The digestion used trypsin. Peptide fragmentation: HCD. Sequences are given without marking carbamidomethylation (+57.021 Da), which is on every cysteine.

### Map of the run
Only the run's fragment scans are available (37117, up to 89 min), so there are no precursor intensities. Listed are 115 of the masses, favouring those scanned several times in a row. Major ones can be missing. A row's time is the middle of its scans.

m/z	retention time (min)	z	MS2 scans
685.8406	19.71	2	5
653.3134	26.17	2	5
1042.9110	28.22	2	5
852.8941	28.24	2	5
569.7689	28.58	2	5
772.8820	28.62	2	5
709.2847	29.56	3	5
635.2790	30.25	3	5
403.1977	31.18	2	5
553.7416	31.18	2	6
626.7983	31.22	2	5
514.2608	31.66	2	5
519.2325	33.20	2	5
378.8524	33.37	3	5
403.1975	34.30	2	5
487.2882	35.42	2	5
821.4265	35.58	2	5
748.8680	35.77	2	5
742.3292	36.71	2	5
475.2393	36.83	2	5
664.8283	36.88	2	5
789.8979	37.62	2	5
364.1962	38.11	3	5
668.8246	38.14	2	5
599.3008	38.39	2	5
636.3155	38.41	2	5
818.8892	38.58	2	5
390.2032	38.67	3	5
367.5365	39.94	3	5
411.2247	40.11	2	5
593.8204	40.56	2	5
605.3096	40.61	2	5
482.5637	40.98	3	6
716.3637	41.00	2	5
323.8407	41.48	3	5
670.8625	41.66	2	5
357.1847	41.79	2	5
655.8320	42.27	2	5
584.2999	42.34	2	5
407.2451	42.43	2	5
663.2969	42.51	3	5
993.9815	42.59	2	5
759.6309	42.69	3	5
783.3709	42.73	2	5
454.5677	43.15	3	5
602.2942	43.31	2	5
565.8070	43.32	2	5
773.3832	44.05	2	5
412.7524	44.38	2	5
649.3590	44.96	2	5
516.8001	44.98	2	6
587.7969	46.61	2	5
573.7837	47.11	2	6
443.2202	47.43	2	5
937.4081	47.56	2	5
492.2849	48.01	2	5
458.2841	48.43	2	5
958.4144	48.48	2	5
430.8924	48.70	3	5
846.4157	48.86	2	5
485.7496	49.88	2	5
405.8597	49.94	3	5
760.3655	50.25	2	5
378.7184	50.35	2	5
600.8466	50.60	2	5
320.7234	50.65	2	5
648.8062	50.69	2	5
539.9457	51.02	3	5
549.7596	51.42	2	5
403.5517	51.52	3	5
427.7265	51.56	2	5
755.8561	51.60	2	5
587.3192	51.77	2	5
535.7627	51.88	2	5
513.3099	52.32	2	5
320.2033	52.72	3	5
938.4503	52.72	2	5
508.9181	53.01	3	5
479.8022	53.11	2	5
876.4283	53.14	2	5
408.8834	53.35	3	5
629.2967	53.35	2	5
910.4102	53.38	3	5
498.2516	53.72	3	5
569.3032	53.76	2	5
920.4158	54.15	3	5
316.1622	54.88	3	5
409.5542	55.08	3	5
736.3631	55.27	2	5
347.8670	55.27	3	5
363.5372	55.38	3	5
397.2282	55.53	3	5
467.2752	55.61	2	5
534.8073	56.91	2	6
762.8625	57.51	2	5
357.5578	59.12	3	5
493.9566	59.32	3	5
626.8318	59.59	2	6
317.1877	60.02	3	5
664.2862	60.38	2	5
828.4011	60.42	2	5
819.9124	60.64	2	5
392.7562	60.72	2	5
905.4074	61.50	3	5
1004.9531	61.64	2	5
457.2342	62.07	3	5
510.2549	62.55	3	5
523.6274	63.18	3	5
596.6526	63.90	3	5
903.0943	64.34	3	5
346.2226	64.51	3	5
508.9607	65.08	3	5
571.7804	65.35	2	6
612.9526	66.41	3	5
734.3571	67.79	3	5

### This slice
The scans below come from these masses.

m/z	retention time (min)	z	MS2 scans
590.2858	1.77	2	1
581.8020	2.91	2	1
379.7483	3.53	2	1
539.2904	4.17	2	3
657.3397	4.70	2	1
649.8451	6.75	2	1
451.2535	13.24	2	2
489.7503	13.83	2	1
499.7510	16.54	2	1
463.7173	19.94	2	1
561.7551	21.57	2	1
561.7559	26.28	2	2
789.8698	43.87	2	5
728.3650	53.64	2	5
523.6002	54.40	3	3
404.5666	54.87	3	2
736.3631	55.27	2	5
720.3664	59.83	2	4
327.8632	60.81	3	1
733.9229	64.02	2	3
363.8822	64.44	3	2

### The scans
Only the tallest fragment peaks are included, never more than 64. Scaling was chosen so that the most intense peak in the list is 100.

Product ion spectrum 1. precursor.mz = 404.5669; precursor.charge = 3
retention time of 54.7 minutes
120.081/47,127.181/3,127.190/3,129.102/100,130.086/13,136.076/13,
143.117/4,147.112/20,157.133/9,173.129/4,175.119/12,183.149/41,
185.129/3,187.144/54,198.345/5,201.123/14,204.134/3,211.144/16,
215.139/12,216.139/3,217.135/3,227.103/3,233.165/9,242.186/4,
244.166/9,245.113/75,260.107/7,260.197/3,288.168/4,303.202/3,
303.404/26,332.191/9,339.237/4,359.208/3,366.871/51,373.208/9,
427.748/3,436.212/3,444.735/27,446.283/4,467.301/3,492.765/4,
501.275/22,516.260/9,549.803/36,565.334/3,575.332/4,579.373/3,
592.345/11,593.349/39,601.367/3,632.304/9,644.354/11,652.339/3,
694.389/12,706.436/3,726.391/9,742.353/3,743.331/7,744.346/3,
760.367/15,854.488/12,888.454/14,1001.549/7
Putative IDs:
1. IPIKQCVKPE (99%)
Annotation: a2 183.149; b2 211.144; y2-H2O 227.103; y2 245.113; int(PIK) 339.237; y9+++ 366.871; y3 373.208; y7++ 444.735; int(PIKQ) 467.301; y8-NH3++ 492.765; y8++ 501.275; int(KQCV) 516.260; y9++ 549.803; y5 632.304; y6-H2O 742.353; y6-NH3 743.331; y6 760.367; y7 888.454; y8 1001.549

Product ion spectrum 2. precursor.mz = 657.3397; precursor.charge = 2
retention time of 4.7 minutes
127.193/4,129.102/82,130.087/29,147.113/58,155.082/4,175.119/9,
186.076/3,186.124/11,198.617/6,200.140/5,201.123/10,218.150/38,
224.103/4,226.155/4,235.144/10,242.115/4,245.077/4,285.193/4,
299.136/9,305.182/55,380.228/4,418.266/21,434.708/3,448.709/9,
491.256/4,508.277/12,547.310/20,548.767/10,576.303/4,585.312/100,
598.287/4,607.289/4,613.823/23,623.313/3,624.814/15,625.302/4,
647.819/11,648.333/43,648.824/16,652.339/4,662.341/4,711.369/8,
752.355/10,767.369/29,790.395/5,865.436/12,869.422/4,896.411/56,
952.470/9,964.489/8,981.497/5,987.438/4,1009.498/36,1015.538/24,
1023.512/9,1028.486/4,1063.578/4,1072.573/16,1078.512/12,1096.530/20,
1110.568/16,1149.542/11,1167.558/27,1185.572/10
Putative IDs:
1. SGPGPKQDEISAK (99%)
Annotation: y1-H2O 129.102; y1-NH3 130.087; y1 147.113; int(GP) 155.082; y2-H2O 200.140; y2-NH3 201.123; y2 218.150; b3-H2O 224.103; int(PK) 226.155; b3 242.115; int(DE) 245.077; b4 299.136; y3 305.182; int(PGPK) 380.228; y4 418.266; b9++ 448.709; y9++ 508.277; y5 547.310; b11++ 548.767; y11-H2O++ 576.303; y11++ 585.312; int(PKQDE) 598.287; y12++ 613.823; int(PGPKQD) 623.313; precursor-H2O++ 648.333; precursor-NH3++ 648.824; b7 652.339; y6 662.341; int(PKQDEI) 711.369; b8 767.369; y7 790.395; b9 896.411; a10 981.497; b10 1009.498; y9 1015.538; y10 1072.573; b11-H2O 1078.512; b11 1096.530; b12 1167.558

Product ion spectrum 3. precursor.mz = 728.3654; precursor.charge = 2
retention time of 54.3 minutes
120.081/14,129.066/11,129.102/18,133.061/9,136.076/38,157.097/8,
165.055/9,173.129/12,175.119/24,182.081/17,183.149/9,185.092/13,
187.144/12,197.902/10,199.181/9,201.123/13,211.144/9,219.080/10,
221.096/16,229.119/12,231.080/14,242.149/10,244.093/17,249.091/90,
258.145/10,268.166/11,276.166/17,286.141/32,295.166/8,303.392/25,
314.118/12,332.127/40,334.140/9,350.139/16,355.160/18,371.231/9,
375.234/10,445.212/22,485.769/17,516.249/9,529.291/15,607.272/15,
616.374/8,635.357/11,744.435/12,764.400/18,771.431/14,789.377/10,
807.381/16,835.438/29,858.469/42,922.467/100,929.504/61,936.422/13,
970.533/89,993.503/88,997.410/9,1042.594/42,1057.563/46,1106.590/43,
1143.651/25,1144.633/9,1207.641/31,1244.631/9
Putative IDs:
1. M[Oxidation]TTLASAEM[Oxidation]IVTR (99%)
Annotation: int(VT-CO) 173.129; y1 175.119; b2-CH4SO 185.092; int(VT) 201.123; a2 221.096; b2-H2O 231.080; b2 249.091; y2 276.166; b3-CH4SO 286.141; b3-H2O 332.127; b3 350.139; y3 375.234; b4-H2O 445.212; b5-H2O 516.249; y5 635.357; y6 764.400; y7 835.438; y8-CH4SO 858.469; y8 922.467; y9-CH4SO 929.504; y9 993.503; y10-CH4SO 1042.594; y10 1106.590; y11 1207.641

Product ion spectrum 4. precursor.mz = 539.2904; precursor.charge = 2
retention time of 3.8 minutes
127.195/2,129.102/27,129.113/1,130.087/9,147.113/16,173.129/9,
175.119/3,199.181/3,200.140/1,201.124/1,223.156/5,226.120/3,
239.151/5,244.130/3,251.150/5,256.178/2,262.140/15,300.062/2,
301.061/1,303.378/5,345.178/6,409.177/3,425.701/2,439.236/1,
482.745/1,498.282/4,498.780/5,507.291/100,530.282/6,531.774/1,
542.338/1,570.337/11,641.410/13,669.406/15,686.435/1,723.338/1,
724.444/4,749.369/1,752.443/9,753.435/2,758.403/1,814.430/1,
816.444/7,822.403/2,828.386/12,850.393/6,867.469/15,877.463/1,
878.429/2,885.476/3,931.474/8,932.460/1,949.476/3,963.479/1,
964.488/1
Putative IDs:
1. VRVTNVM[Oxidation]DK (99%)
Annotation: y1-H2O 129.102; imm(R) 129.113; y1-NH3 130.087; y1 147.113; b2-NH3 239.151; y2-H2O 244.130; b2 256.178; y2 262.140; y3-CH4SO 345.178; y3 409.177; precursor-CH4SO++ 507.291; precursor-H2O++ 530.282; a5 542.338; b5 570.337; a6 641.410; b6 669.406; y6 723.338; b7-CH4SO 752.443; y7-CH4SO 758.403; b7 816.444; y7 822.403; b8-CH4SO 867.469; b8 931.474

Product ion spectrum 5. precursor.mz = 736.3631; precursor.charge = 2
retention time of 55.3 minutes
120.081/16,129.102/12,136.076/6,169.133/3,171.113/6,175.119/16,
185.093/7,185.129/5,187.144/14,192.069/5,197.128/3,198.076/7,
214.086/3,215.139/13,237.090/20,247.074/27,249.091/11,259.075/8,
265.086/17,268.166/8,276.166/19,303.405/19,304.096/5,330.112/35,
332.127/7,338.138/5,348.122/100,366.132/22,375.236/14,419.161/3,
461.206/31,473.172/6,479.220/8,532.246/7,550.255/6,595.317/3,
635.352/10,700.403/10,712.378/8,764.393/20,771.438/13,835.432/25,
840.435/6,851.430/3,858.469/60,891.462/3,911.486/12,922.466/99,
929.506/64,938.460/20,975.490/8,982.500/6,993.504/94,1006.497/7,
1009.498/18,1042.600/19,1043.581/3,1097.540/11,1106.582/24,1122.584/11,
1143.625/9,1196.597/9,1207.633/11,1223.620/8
Relative to scan 3, this peptide measures about 16.00 Da heavier. Shared peaks include scan 3's y3, y5, y6, y7, y8, y9, y10 and y11. Shifted by that mass: that scan's b2 to 265.086, b3 to 366.132.
Putative IDs:
1. M[Dioxidation]TTLASAEM[Oxidation]IVTR (85%)
Annotation: y1 175.119; int(LA) 185.129; int(TL-CO) 187.144; int(TL-H2O) 197.128; int(TL) 215.139; a2 237.090; b2-H2O 247.074; b2 265.086; y2 276.166; a3 338.138; b3-H2O 348.122; b3 366.132; y3 375.236; b4-H2O 461.206; b4 479.220; b5-H2O 532.246; b5 550.255; y11-H2O++ 595.317; y5 635.352; y6-CH4SO 700.403; y6 764.393; y7-CH4SO 771.438; y7 835.432; y8-CH4SO 858.469; y8 922.466; y9-CH4SO 929.506; y9-H2O 975.490; y9 993.504; y10 1106.582; y11 1207.633

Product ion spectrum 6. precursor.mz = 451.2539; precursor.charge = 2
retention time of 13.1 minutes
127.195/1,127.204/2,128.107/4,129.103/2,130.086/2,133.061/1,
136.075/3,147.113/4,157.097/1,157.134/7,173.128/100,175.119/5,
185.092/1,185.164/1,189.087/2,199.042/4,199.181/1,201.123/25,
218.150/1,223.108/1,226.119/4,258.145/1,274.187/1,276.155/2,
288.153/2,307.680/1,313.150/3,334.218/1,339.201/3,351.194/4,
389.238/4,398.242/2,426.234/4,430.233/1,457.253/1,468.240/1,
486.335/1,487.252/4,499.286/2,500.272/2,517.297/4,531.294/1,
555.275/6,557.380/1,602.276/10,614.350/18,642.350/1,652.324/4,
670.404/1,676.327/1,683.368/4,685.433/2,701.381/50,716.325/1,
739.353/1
Putative IDs:
1. SISPQLEK (75%)
2. TVSPQELK (25%)
Annotation (top candidate): y1-H2O 129.103; y1-NH3 130.086; y1 147.113; int(SP-CO) 157.097; a2 173.128; int(SP) 185.092; b2 201.123; int(PQ) 226.119; y2-H2O 258.145; y2 276.155; b3 288.153; y5++ 307.680; int(SPQ) 313.150; int(PQL) 339.201; y6++ 351.194; y3 389.238; int(ISPQ) 426.234; y4-H2O 499.286; y4-NH3 500.272; y4 517.297; y5 614.350; y6-H2O 683.368; y6 701.381

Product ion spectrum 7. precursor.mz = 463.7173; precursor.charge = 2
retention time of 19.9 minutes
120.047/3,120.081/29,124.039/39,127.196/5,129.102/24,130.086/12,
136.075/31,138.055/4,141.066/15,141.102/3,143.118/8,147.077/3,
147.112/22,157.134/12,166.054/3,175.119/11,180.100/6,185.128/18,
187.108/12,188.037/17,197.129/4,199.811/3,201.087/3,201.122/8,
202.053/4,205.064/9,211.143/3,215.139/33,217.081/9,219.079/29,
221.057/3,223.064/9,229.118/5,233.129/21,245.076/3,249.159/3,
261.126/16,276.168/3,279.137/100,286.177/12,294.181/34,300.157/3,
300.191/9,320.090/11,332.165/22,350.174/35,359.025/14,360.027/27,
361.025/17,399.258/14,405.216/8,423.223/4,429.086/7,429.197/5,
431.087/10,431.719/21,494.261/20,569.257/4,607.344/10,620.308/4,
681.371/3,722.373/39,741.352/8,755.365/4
Putative IDs:
1. GM[Oxidation]DLAEFK (99%)
Annotation: imm(F) 120.081; y1-H2O 129.102; y1-NH3 130.086; b2-CH4SO 141.066; y1 147.112; b2 205.064; y2-H2O 276.168; y2 294.181; int(DLA) 300.157; b3 320.090; y3-H2O 405.216; y3 423.223; int(DLAE) 429.197; precursor-CH4SO++ 431.719; y4 494.261; b6-CH4SO 569.257; y5 607.344; y6 722.373

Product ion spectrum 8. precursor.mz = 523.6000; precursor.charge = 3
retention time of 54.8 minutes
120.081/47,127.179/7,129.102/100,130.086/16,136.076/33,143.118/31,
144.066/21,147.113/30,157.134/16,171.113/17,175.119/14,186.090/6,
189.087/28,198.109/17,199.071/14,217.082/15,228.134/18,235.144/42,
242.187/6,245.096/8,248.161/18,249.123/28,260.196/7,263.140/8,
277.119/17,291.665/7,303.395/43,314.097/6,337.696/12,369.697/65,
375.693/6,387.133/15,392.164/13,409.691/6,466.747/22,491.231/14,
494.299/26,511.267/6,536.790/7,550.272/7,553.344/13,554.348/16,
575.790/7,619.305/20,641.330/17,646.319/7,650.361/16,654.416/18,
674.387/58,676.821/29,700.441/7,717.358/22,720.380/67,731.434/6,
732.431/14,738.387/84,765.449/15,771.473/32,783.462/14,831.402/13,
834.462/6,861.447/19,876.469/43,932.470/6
Putative IDs:
1. LKEQM[Oxidation]ANPM[Oxidation]FVTK (99%)
Annotation: imm(F) 120.081; y1-H2O 129.102; y1-NH3 130.086; y1 147.113; b2 242.187; y2 248.161; y6-CH4SO++ 337.696; y6++ 369.697; int(PM[Oxidation]F) 392.164; int(PM[Oxidation]FV) 491.231; y4 494.299; y5 641.330; b5 646.319; y6-CH4SO 674.387; b6 717.358; y6-H2O 720.380; y6 738.387; b7 831.402

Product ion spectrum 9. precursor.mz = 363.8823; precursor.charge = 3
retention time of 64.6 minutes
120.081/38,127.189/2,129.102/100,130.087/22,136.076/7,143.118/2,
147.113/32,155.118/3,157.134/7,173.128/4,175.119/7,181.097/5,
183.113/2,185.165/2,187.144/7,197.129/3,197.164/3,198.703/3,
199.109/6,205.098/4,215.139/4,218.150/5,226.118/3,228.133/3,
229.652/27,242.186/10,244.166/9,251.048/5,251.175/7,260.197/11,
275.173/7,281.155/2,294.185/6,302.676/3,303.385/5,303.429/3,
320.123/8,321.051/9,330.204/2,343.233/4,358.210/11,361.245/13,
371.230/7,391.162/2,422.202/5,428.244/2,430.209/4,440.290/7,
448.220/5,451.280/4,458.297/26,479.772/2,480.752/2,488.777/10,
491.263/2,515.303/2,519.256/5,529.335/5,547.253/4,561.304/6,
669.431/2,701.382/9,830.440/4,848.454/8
Putative IDs:
1. IKFGDAPTLK (99%)
Annotation: imm(F) 120.081; y1-H2O 129.102; y1-NH3 130.087; y1 147.113; int(PT-H2O) 181.097; int(TL-CO) 187.144; int(TL-H2O) 197.129; int(PT) 199.109; int(FG) 205.098; int(TL) 215.139; y4++ 229.652; b2 242.186; y2 260.197; b5++ 281.155; int(FGD) 320.123; y3-H2O 343.233; precursor-NH3+++ 358.210; y3 361.245; int(FGDA) 391.162; y4-H2O 440.290; int(KFGD) 448.220; y4 458.297; y9-H2O++ 479.772; y9++ 488.777; y5 529.335; b5 561.304; y7 701.382; b8 830.440; y8 848.454

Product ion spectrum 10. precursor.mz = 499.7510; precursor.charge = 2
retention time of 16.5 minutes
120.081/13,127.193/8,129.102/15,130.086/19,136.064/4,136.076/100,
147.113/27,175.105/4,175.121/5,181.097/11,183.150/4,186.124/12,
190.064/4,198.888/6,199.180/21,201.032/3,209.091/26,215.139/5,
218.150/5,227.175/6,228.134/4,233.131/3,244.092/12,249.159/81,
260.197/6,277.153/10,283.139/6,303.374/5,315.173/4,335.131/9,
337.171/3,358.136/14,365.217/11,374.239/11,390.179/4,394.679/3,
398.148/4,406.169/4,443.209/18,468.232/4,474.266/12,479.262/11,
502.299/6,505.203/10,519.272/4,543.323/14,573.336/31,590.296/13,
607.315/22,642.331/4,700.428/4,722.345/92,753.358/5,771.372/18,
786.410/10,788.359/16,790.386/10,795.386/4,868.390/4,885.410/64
Putative IDs:
1. LYDQNFAK (60%)
2. LYNENFAK (35%)
Annotation (top candidate): imm(F) 120.081; y1-H2O 129.102; y1-NH3 130.086; imm(Y) 136.076; y1 147.113; y2 218.150; int(DQ) 244.092; a2 249.159; b2 277.153; int(DQN) 358.136; y3 365.217; int(QNF) 390.179; y7++ 443.209; y4 479.262; int(DQNF) 505.203; y5-NH3 590.296; y5 607.315; y6 722.345; y7-NH3 868.390; y7 885.410

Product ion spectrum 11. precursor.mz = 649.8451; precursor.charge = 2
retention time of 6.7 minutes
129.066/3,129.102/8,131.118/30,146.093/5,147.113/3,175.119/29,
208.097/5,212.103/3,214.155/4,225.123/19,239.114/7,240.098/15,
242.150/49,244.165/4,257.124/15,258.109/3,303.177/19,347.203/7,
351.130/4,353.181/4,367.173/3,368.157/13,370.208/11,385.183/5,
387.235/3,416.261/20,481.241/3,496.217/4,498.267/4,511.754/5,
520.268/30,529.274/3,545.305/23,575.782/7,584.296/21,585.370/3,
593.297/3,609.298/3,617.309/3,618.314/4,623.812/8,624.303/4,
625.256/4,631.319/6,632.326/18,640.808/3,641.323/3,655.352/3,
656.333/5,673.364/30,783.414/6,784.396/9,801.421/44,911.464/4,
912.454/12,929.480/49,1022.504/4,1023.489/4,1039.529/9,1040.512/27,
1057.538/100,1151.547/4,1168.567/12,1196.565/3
Putative IDs:
1. LQQQQQELQR (99%)
Annotation: y1 175.119; a2 214.155; b2-NH3 225.123; int(QE-H2O) 240.098; b2 242.150; int(QQ) 257.124; int(QE) 258.109; y2 303.177; b3-NH3 353.181; b3 370.208; int(QQQ) 385.183; y3 416.261; b4-NH3 481.241; b4 498.267; y8-H2O++ 520.268; y8++ 529.274; y4 545.305; y9-H2O++ 584.296; y9++ 593.297; b5-NH3 609.298; y5-H2O 655.352; y5-NH3 656.333; y5 673.364; y6-H2O 783.414; y6-NH3 784.396; y6 801.421; y7-H2O 911.464; y7-NH3 912.454; y7 929.480; y8-H2O 1039.529; y8-NH3 1040.512; y8 1057.538; y9-NH3 1168.567

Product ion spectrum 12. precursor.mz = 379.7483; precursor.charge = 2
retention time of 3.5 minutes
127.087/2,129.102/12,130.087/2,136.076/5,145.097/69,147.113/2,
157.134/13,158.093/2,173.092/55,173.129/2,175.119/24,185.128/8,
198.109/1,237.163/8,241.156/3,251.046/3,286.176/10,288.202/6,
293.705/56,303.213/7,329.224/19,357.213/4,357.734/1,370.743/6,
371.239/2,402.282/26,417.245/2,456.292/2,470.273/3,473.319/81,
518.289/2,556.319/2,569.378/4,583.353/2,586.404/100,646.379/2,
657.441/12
Putative IDs:
1. TALAVKR (95%)
Annotation: a2 145.097; int(AL-CO) 157.134; y1-NH3 158.093; b2 173.092; y1 175.119; int(AL) 185.128; y4++ 237.163; b3 286.176; y5++ 293.705; y2 303.213; y6++ 329.224; b4 357.213; precursor-H2O++ 370.743; y3 402.282; y4-NH3 456.292; y4 473.319; y5-NH3 569.378; y5 586.404; y6 657.441

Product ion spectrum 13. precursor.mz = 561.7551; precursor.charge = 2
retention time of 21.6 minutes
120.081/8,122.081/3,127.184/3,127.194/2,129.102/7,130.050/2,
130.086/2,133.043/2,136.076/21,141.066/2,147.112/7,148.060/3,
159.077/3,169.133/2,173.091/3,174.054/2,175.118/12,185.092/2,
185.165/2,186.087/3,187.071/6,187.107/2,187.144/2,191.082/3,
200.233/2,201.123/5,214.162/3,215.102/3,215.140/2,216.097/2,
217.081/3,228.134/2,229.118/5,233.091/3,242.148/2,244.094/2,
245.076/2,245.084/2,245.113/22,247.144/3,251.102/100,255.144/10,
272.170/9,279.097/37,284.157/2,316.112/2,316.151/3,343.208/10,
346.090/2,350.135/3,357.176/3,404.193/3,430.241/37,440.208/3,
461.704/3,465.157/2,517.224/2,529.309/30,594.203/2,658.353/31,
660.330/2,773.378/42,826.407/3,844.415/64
Putative IDs:
1. DYADEVSAPR (99%)
Annotation: imm(Y) 136.076; int(SA-H2O) 141.066; int(SA) 159.077; y1 175.118; int(AD) 187.071; int(VS) 187.107; int(EV-CO) 201.123; int(DE-CO) 217.081; int(EV) 229.118; int(DE) 245.076; a2 251.102; y2-NH3 255.144; y2 272.170; b2 279.097; int(ADE) 316.112; int(EVS) 316.151; y3 343.208; b3 350.135; y4 430.241; b4 465.157; y5 529.309; b5 594.203; y6 658.353; y7 773.378; y8-H2O 826.407; y8 844.415

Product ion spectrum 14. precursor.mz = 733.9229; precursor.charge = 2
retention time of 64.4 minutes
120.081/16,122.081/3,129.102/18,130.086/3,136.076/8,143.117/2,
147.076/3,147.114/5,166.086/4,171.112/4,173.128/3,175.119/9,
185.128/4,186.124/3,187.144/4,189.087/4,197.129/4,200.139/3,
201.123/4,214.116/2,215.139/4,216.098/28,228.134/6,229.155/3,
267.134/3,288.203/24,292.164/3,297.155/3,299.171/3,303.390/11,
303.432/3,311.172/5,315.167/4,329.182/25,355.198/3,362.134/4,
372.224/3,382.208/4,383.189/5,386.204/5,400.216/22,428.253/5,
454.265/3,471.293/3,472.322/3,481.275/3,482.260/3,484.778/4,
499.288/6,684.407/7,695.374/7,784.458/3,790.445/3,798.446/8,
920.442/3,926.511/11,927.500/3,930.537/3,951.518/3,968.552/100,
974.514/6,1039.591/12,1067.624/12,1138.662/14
Putative IDs:
1. TNIAVPAQGIVDIR (90%)
Annotation: int(AV-CO) 143.117; int(AV) 171.112; y1 175.119; int(IA) 185.128; int(VP) 197.129; int(NI-CO) 200.139; b2 216.098; int(NI) 228.134; y2 288.203; int(PAQ) 297.155; int(NIA) 299.171; b3-H2O 311.172; b3 329.182; a4 372.224; b4-H2O 382.208; b4-NH3 383.189; y3-NH3 386.204; b4 400.216; a5 471.293; b5-H2O 481.275; b5-NH3 482.260; y9++ 484.778; b5 499.288; y9-NH3 951.518; y9 968.552; y10 1067.624; y11 1138.662

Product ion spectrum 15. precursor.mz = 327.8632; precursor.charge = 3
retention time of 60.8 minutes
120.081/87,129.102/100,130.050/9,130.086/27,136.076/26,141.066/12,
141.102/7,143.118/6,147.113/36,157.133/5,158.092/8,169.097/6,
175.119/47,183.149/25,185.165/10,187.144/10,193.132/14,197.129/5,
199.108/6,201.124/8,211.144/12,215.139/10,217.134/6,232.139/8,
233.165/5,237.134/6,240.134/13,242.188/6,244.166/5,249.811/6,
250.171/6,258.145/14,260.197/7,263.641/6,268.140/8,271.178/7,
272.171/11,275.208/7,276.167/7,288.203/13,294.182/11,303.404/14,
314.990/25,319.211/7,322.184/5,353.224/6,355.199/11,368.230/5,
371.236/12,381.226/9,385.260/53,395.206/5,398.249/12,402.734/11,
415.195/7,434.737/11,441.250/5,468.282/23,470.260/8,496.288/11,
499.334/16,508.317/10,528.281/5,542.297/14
Putative IDs:
1. KEPLEPLR (90%)
Annotation: y1-NH3 158.092; b3-H2O++ 169.097; y1 175.119; y3++ 193.132; b2-H2O 240.134; b2 258.145; y2-NH3 271.178; y2 288.203; precursor-NH3+++ 322.184; b3 355.199; y3-NH3 368.230; y3 385.260; b4 468.282; y4-H2O 496.288

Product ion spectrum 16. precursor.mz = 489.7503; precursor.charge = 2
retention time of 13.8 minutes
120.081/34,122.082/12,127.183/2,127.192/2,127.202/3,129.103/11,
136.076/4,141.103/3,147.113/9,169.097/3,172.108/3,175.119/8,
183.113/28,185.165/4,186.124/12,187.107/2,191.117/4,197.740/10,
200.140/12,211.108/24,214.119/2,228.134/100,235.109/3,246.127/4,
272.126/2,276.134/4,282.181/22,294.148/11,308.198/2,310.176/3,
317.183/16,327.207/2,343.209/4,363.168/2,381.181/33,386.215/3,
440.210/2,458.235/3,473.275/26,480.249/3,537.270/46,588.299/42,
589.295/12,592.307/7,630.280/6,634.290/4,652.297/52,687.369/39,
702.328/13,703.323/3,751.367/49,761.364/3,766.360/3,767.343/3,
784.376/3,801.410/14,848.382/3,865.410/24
Putative IDs:
1. LNVDGVSM[Oxidation]K (99%)
Annotation: y1-H2O 129.103; y1 147.113; int(VS-H2O) 169.097; int(NV-CO) 186.124; int(VS) 187.107; a2 200.140; b2-NH3 211.108; int(NV) 214.119; b2 228.134; int(VDG) 272.126; y2 294.148; b3-NH3 310.176; y3-CH4SO 317.183; y3-H2O 363.168; y3 381.181; y5-CH4SO 473.275; y4 480.249; y5 537.270; y6-CH4SO 588.299; y6-H2O 634.290; y6 652.297; y7-CH4SO 687.369; y7 751.367; y8-CH4SO 801.410; y8-NH3 848.382; y8 865.410

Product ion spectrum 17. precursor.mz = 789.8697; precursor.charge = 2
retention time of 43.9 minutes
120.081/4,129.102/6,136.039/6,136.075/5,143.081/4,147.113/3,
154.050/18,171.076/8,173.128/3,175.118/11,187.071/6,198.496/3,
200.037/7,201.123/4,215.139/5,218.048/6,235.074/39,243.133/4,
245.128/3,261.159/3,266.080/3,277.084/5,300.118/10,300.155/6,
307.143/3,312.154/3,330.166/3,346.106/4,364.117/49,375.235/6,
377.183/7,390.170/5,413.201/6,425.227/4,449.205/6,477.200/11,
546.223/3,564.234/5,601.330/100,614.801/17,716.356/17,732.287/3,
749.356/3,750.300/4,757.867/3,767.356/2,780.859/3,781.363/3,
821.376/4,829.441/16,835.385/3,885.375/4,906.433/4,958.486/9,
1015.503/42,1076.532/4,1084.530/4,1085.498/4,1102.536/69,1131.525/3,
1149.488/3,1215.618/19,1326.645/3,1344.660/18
Putative IDs:
1. SM[Oxidation]ELSGEIDPETVR (99%)
Annotation: b2-CH4SO 171.076; int(LS-CO) 173.128; y1 175.118; int(GE) 187.071; int(LS) 201.123; int(EL-CO) 215.139; b2 235.074; int(EL) 243.133; int(M[Oxidation]E) 277.084; b3-CH4SO 300.118; int(GEI) 300.155; int(ELS-H2O) 312.154; int(ELS) 330.166; b3-H2O 346.106; b3 364.117; y3 375.235; int(M[Oxidation]EL) 390.170; b4-CH4SO 413.201; a4 449.205; b4 477.200; b5-H2O 546.223; b5 564.234; y5 601.330; y6 716.356; b7-H2O 732.287; b7 750.300; precursor-CH4SO++ 757.867; precursor-H2O++ 780.859; precursor-H2O++ isotope 781.363; y7 829.441; y8 958.486; y9 1015.503; y10-H2O 1084.530; y10 1102.536; y11 1215.618; y12-H2O 1326.645; y12 1344.660

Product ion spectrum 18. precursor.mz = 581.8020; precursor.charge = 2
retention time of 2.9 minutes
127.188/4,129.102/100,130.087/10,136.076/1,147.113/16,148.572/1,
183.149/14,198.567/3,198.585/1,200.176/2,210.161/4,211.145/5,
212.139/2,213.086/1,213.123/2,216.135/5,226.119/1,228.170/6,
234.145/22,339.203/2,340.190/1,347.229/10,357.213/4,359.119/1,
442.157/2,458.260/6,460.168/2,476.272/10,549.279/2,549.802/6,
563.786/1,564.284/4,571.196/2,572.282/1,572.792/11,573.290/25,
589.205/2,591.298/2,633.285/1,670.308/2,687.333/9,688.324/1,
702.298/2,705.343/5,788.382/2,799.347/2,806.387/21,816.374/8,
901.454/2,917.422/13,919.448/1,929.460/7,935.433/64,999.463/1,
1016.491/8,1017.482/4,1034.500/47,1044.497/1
Putative IDs:
1. KVETNDELSK (99%)
Annotation: y1-H2O 129.102; y1-NH3 130.087; y1 147.113; a2 200.176; b2-H2O 210.161; b2-NH3 211.145; y2-H2O 216.135; b2 228.170; y2 234.145; b3-H2O 339.203; b3-NH3 340.190; y3 347.229; b3 357.213; int(NDE) 359.119; b4 458.260; int(ETND) 460.168; y4 476.272; precursor-H2O++ 572.792; precursor-NH3++ 573.290; y5 591.298; b6-NH3 670.308; b6 687.333; y6 705.343; y7-H2O 788.382; b7-NH3 799.347; y7 806.387; b7 816.374; y8-H2O 917.422; b8 929.460; y8 935.433; b9-NH3 999.463; b9 1016.491; y9-NH3 1017.482; y9 1034.500

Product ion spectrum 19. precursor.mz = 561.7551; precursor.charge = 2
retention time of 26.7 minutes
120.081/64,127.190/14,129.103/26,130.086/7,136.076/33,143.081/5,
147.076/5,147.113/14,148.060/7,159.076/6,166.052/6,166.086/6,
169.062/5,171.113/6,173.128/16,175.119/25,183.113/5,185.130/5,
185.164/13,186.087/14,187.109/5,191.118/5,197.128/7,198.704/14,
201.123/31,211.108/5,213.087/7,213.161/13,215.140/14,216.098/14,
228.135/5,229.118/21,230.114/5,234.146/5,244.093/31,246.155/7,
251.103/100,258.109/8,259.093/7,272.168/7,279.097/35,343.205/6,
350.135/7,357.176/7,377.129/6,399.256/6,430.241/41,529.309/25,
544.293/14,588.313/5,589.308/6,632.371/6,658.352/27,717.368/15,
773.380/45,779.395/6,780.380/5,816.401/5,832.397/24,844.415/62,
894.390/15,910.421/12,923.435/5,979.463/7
Same precursor as scan 13, but 5 min later. Recurring here: that scan's y1, y2, y3, y4, y5, y6, y7 and y8.
Putative IDs:
1. DYADEVSAPR (99%)
Annotation: imm(Y) 136.076; int(SA) 159.076; y1 175.119; int(VS) 187.109; int(EV-CO) 201.123; int(EV-H2O) 211.108; int(EV) 229.118; a2 251.103; y2 272.168; b2 279.097; y3 343.205; b3 350.135; y4 430.241; y5 529.309; y6 658.352; y7 773.380; y8 844.415

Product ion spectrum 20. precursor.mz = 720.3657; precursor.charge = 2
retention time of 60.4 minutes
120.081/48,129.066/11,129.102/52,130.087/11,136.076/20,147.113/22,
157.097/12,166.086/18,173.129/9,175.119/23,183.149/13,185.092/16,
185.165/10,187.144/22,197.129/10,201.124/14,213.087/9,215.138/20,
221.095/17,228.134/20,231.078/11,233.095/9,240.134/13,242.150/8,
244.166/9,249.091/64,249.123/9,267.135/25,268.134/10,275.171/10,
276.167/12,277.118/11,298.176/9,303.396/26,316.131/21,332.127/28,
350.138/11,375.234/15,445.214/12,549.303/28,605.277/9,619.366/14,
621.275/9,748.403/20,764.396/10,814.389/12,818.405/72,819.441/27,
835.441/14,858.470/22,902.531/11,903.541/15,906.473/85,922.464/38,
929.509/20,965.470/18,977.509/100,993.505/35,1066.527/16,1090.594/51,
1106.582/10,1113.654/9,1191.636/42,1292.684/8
Compared with scan 3, this peptide measures about 16.00 Da lighter. Recurring here: that scan's b2, b3, y1, y2 and y3. Shifted by that mass: that scan's y5 to 619.366, y6 to 748.403, y7 to 819.441, y8 to 906.473, y9 to 977.509.
Putative IDs:
1. M[Oxidation]TTLASAEMIVTR (99%)
Annotation: y1 175.119; b2-CH4SO 185.092; a2 221.095; b2-H2O 231.078; b2 249.091; y2 276.167; b3-H2O 332.127; b3 350.138; y3 375.234; b4-H2O 445.214; y5 619.366; y6 748.403; y7 819.441; y8 906.473; y9 977.509; y10 1090.594; y11 1191.636; y12 1292.684

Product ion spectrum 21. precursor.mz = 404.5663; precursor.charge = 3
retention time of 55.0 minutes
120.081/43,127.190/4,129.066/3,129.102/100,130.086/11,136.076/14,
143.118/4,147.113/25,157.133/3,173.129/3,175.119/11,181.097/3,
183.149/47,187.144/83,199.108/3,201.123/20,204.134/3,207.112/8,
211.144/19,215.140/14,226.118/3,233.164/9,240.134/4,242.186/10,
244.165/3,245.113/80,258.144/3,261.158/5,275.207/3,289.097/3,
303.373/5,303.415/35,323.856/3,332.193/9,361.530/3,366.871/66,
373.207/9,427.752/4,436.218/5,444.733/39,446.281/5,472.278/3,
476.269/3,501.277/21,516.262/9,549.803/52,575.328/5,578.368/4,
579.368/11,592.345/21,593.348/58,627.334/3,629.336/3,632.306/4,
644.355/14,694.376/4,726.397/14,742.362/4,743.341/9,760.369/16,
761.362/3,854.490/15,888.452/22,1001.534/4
Same precursor as scan 1 and at about the same time. Recurring here: that scan's y5, y6, y7, y7++, y8, y8++, y9++ and y9+++.
Putative IDs:
1. IPIKQCVKPE (99%)
Annotation: a2 183.149; b2 211.144; y2 245.113; y9+++ 366.871; y3 373.207; y7-NH3++ 436.218; y7++ 444.733; y4 472.278; y8++ 501.277; int(KQCV) 516.262; y9++ 549.803; y5 632.306; int(PIKQCV) 726.397; y6-H2O 742.362; y6-NH3 743.341; y6 760.369; y7 888.452; y8 1001.534

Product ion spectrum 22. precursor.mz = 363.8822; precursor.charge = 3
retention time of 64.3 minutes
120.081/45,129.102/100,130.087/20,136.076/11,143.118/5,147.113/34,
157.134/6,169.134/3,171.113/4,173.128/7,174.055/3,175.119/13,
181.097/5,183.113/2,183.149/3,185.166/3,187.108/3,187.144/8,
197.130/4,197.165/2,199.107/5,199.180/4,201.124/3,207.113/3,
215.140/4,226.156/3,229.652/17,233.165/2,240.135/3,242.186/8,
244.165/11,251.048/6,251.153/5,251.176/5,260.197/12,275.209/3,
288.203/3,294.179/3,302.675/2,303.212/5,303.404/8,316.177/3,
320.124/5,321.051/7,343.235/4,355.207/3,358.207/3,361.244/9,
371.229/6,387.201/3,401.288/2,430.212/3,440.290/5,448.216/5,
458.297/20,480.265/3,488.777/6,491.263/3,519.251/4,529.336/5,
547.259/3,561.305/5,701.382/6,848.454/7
The same precursor as scan 9 and at about the same time. The peaks in common include that scan's y2, y3, y4, y4++, y5, y7, y8 and y9++.
Putative IDs:
1. IKFGDAPTLK (99%)
Annotation: imm(F) 120.081; y1-H2O 129.102; y1-NH3 130.087; y1 147.113; int(PT-CO) 171.113; int(PT-H2O) 181.097; int(TL-CO) 187.144; int(TL-H2O) 197.130; int(PT) 199.107; int(TL) 215.140; y4++ 229.652; b2 242.186; y2 260.197; int(FGD) 320.124; y3-H2O 343.235; precursor-NH3+++ 358.207; y3 361.244; y4-H2O 440.290; int(KFGD) 448.216; y4 458.297; y9-NH3++ 480.265; y9++ 488.777; y5 529.336; b5 561.305; y7 701.382; y8 848.454

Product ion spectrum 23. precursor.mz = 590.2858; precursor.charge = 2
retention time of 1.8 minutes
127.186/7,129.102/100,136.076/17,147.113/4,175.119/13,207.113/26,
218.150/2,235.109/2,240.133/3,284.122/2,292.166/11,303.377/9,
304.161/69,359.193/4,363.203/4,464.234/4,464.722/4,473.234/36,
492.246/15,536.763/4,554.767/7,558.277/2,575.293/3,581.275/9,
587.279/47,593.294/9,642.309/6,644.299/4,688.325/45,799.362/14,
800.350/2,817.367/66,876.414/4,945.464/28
Putative IDs:
1. AYKETPADER (99%)
Annotation: imm(Y) 136.076; y1 175.119; a2 207.113; b2 235.109; int(PAD) 284.122; int(YK) 292.166; y2 304.161; int(KET) 359.193; b3 363.203; y8-H2O++ 464.234; y8-NH3++ 464.722; y8++ 473.234; b4 492.246; y9++ 554.767; precursor-H2O++ 581.275; y5 587.279; b5 593.294; y6 688.325; y7-H2O 799.362; y7-NH3 800.350; y7 817.367; b8 876.414; y8 945.464

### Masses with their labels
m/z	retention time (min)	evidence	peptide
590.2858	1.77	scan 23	AYKETPADER
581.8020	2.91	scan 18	KVETNDELSK
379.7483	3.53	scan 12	TALAVKR
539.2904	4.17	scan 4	VRVTNVM[Oxidation]DK
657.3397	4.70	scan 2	SGPGPKQDEISAK
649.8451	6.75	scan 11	LQQQQQELQR
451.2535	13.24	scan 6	SISPQLEK (uncertain)
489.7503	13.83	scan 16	LNVDGVSM[Oxidation]K
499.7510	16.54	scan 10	LYDQNFAK (uncertain)
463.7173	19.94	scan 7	GM[Oxidation]DLAEFK
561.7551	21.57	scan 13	DYADEVSAPR
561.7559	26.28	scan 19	DYADEVSAPR
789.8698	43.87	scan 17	SM[Oxidation]ELSGEIDPETVR
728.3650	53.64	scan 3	M[Oxidation]TTLASAEM[Oxidation]IVTR
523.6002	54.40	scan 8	LKEQM[Oxidation]ANPM[Oxidation]FVTK
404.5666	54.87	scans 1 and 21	IPIKQCVKPE
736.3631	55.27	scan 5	M[Dioxidation]TTLASAEM[Oxidation]IVTR
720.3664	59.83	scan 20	M[Oxidation]TTLASAEMIVTR
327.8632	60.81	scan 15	KEPLEPLR
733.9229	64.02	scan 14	TNIAVPAQGIVDIR
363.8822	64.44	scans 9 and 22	IKFGDAPTLK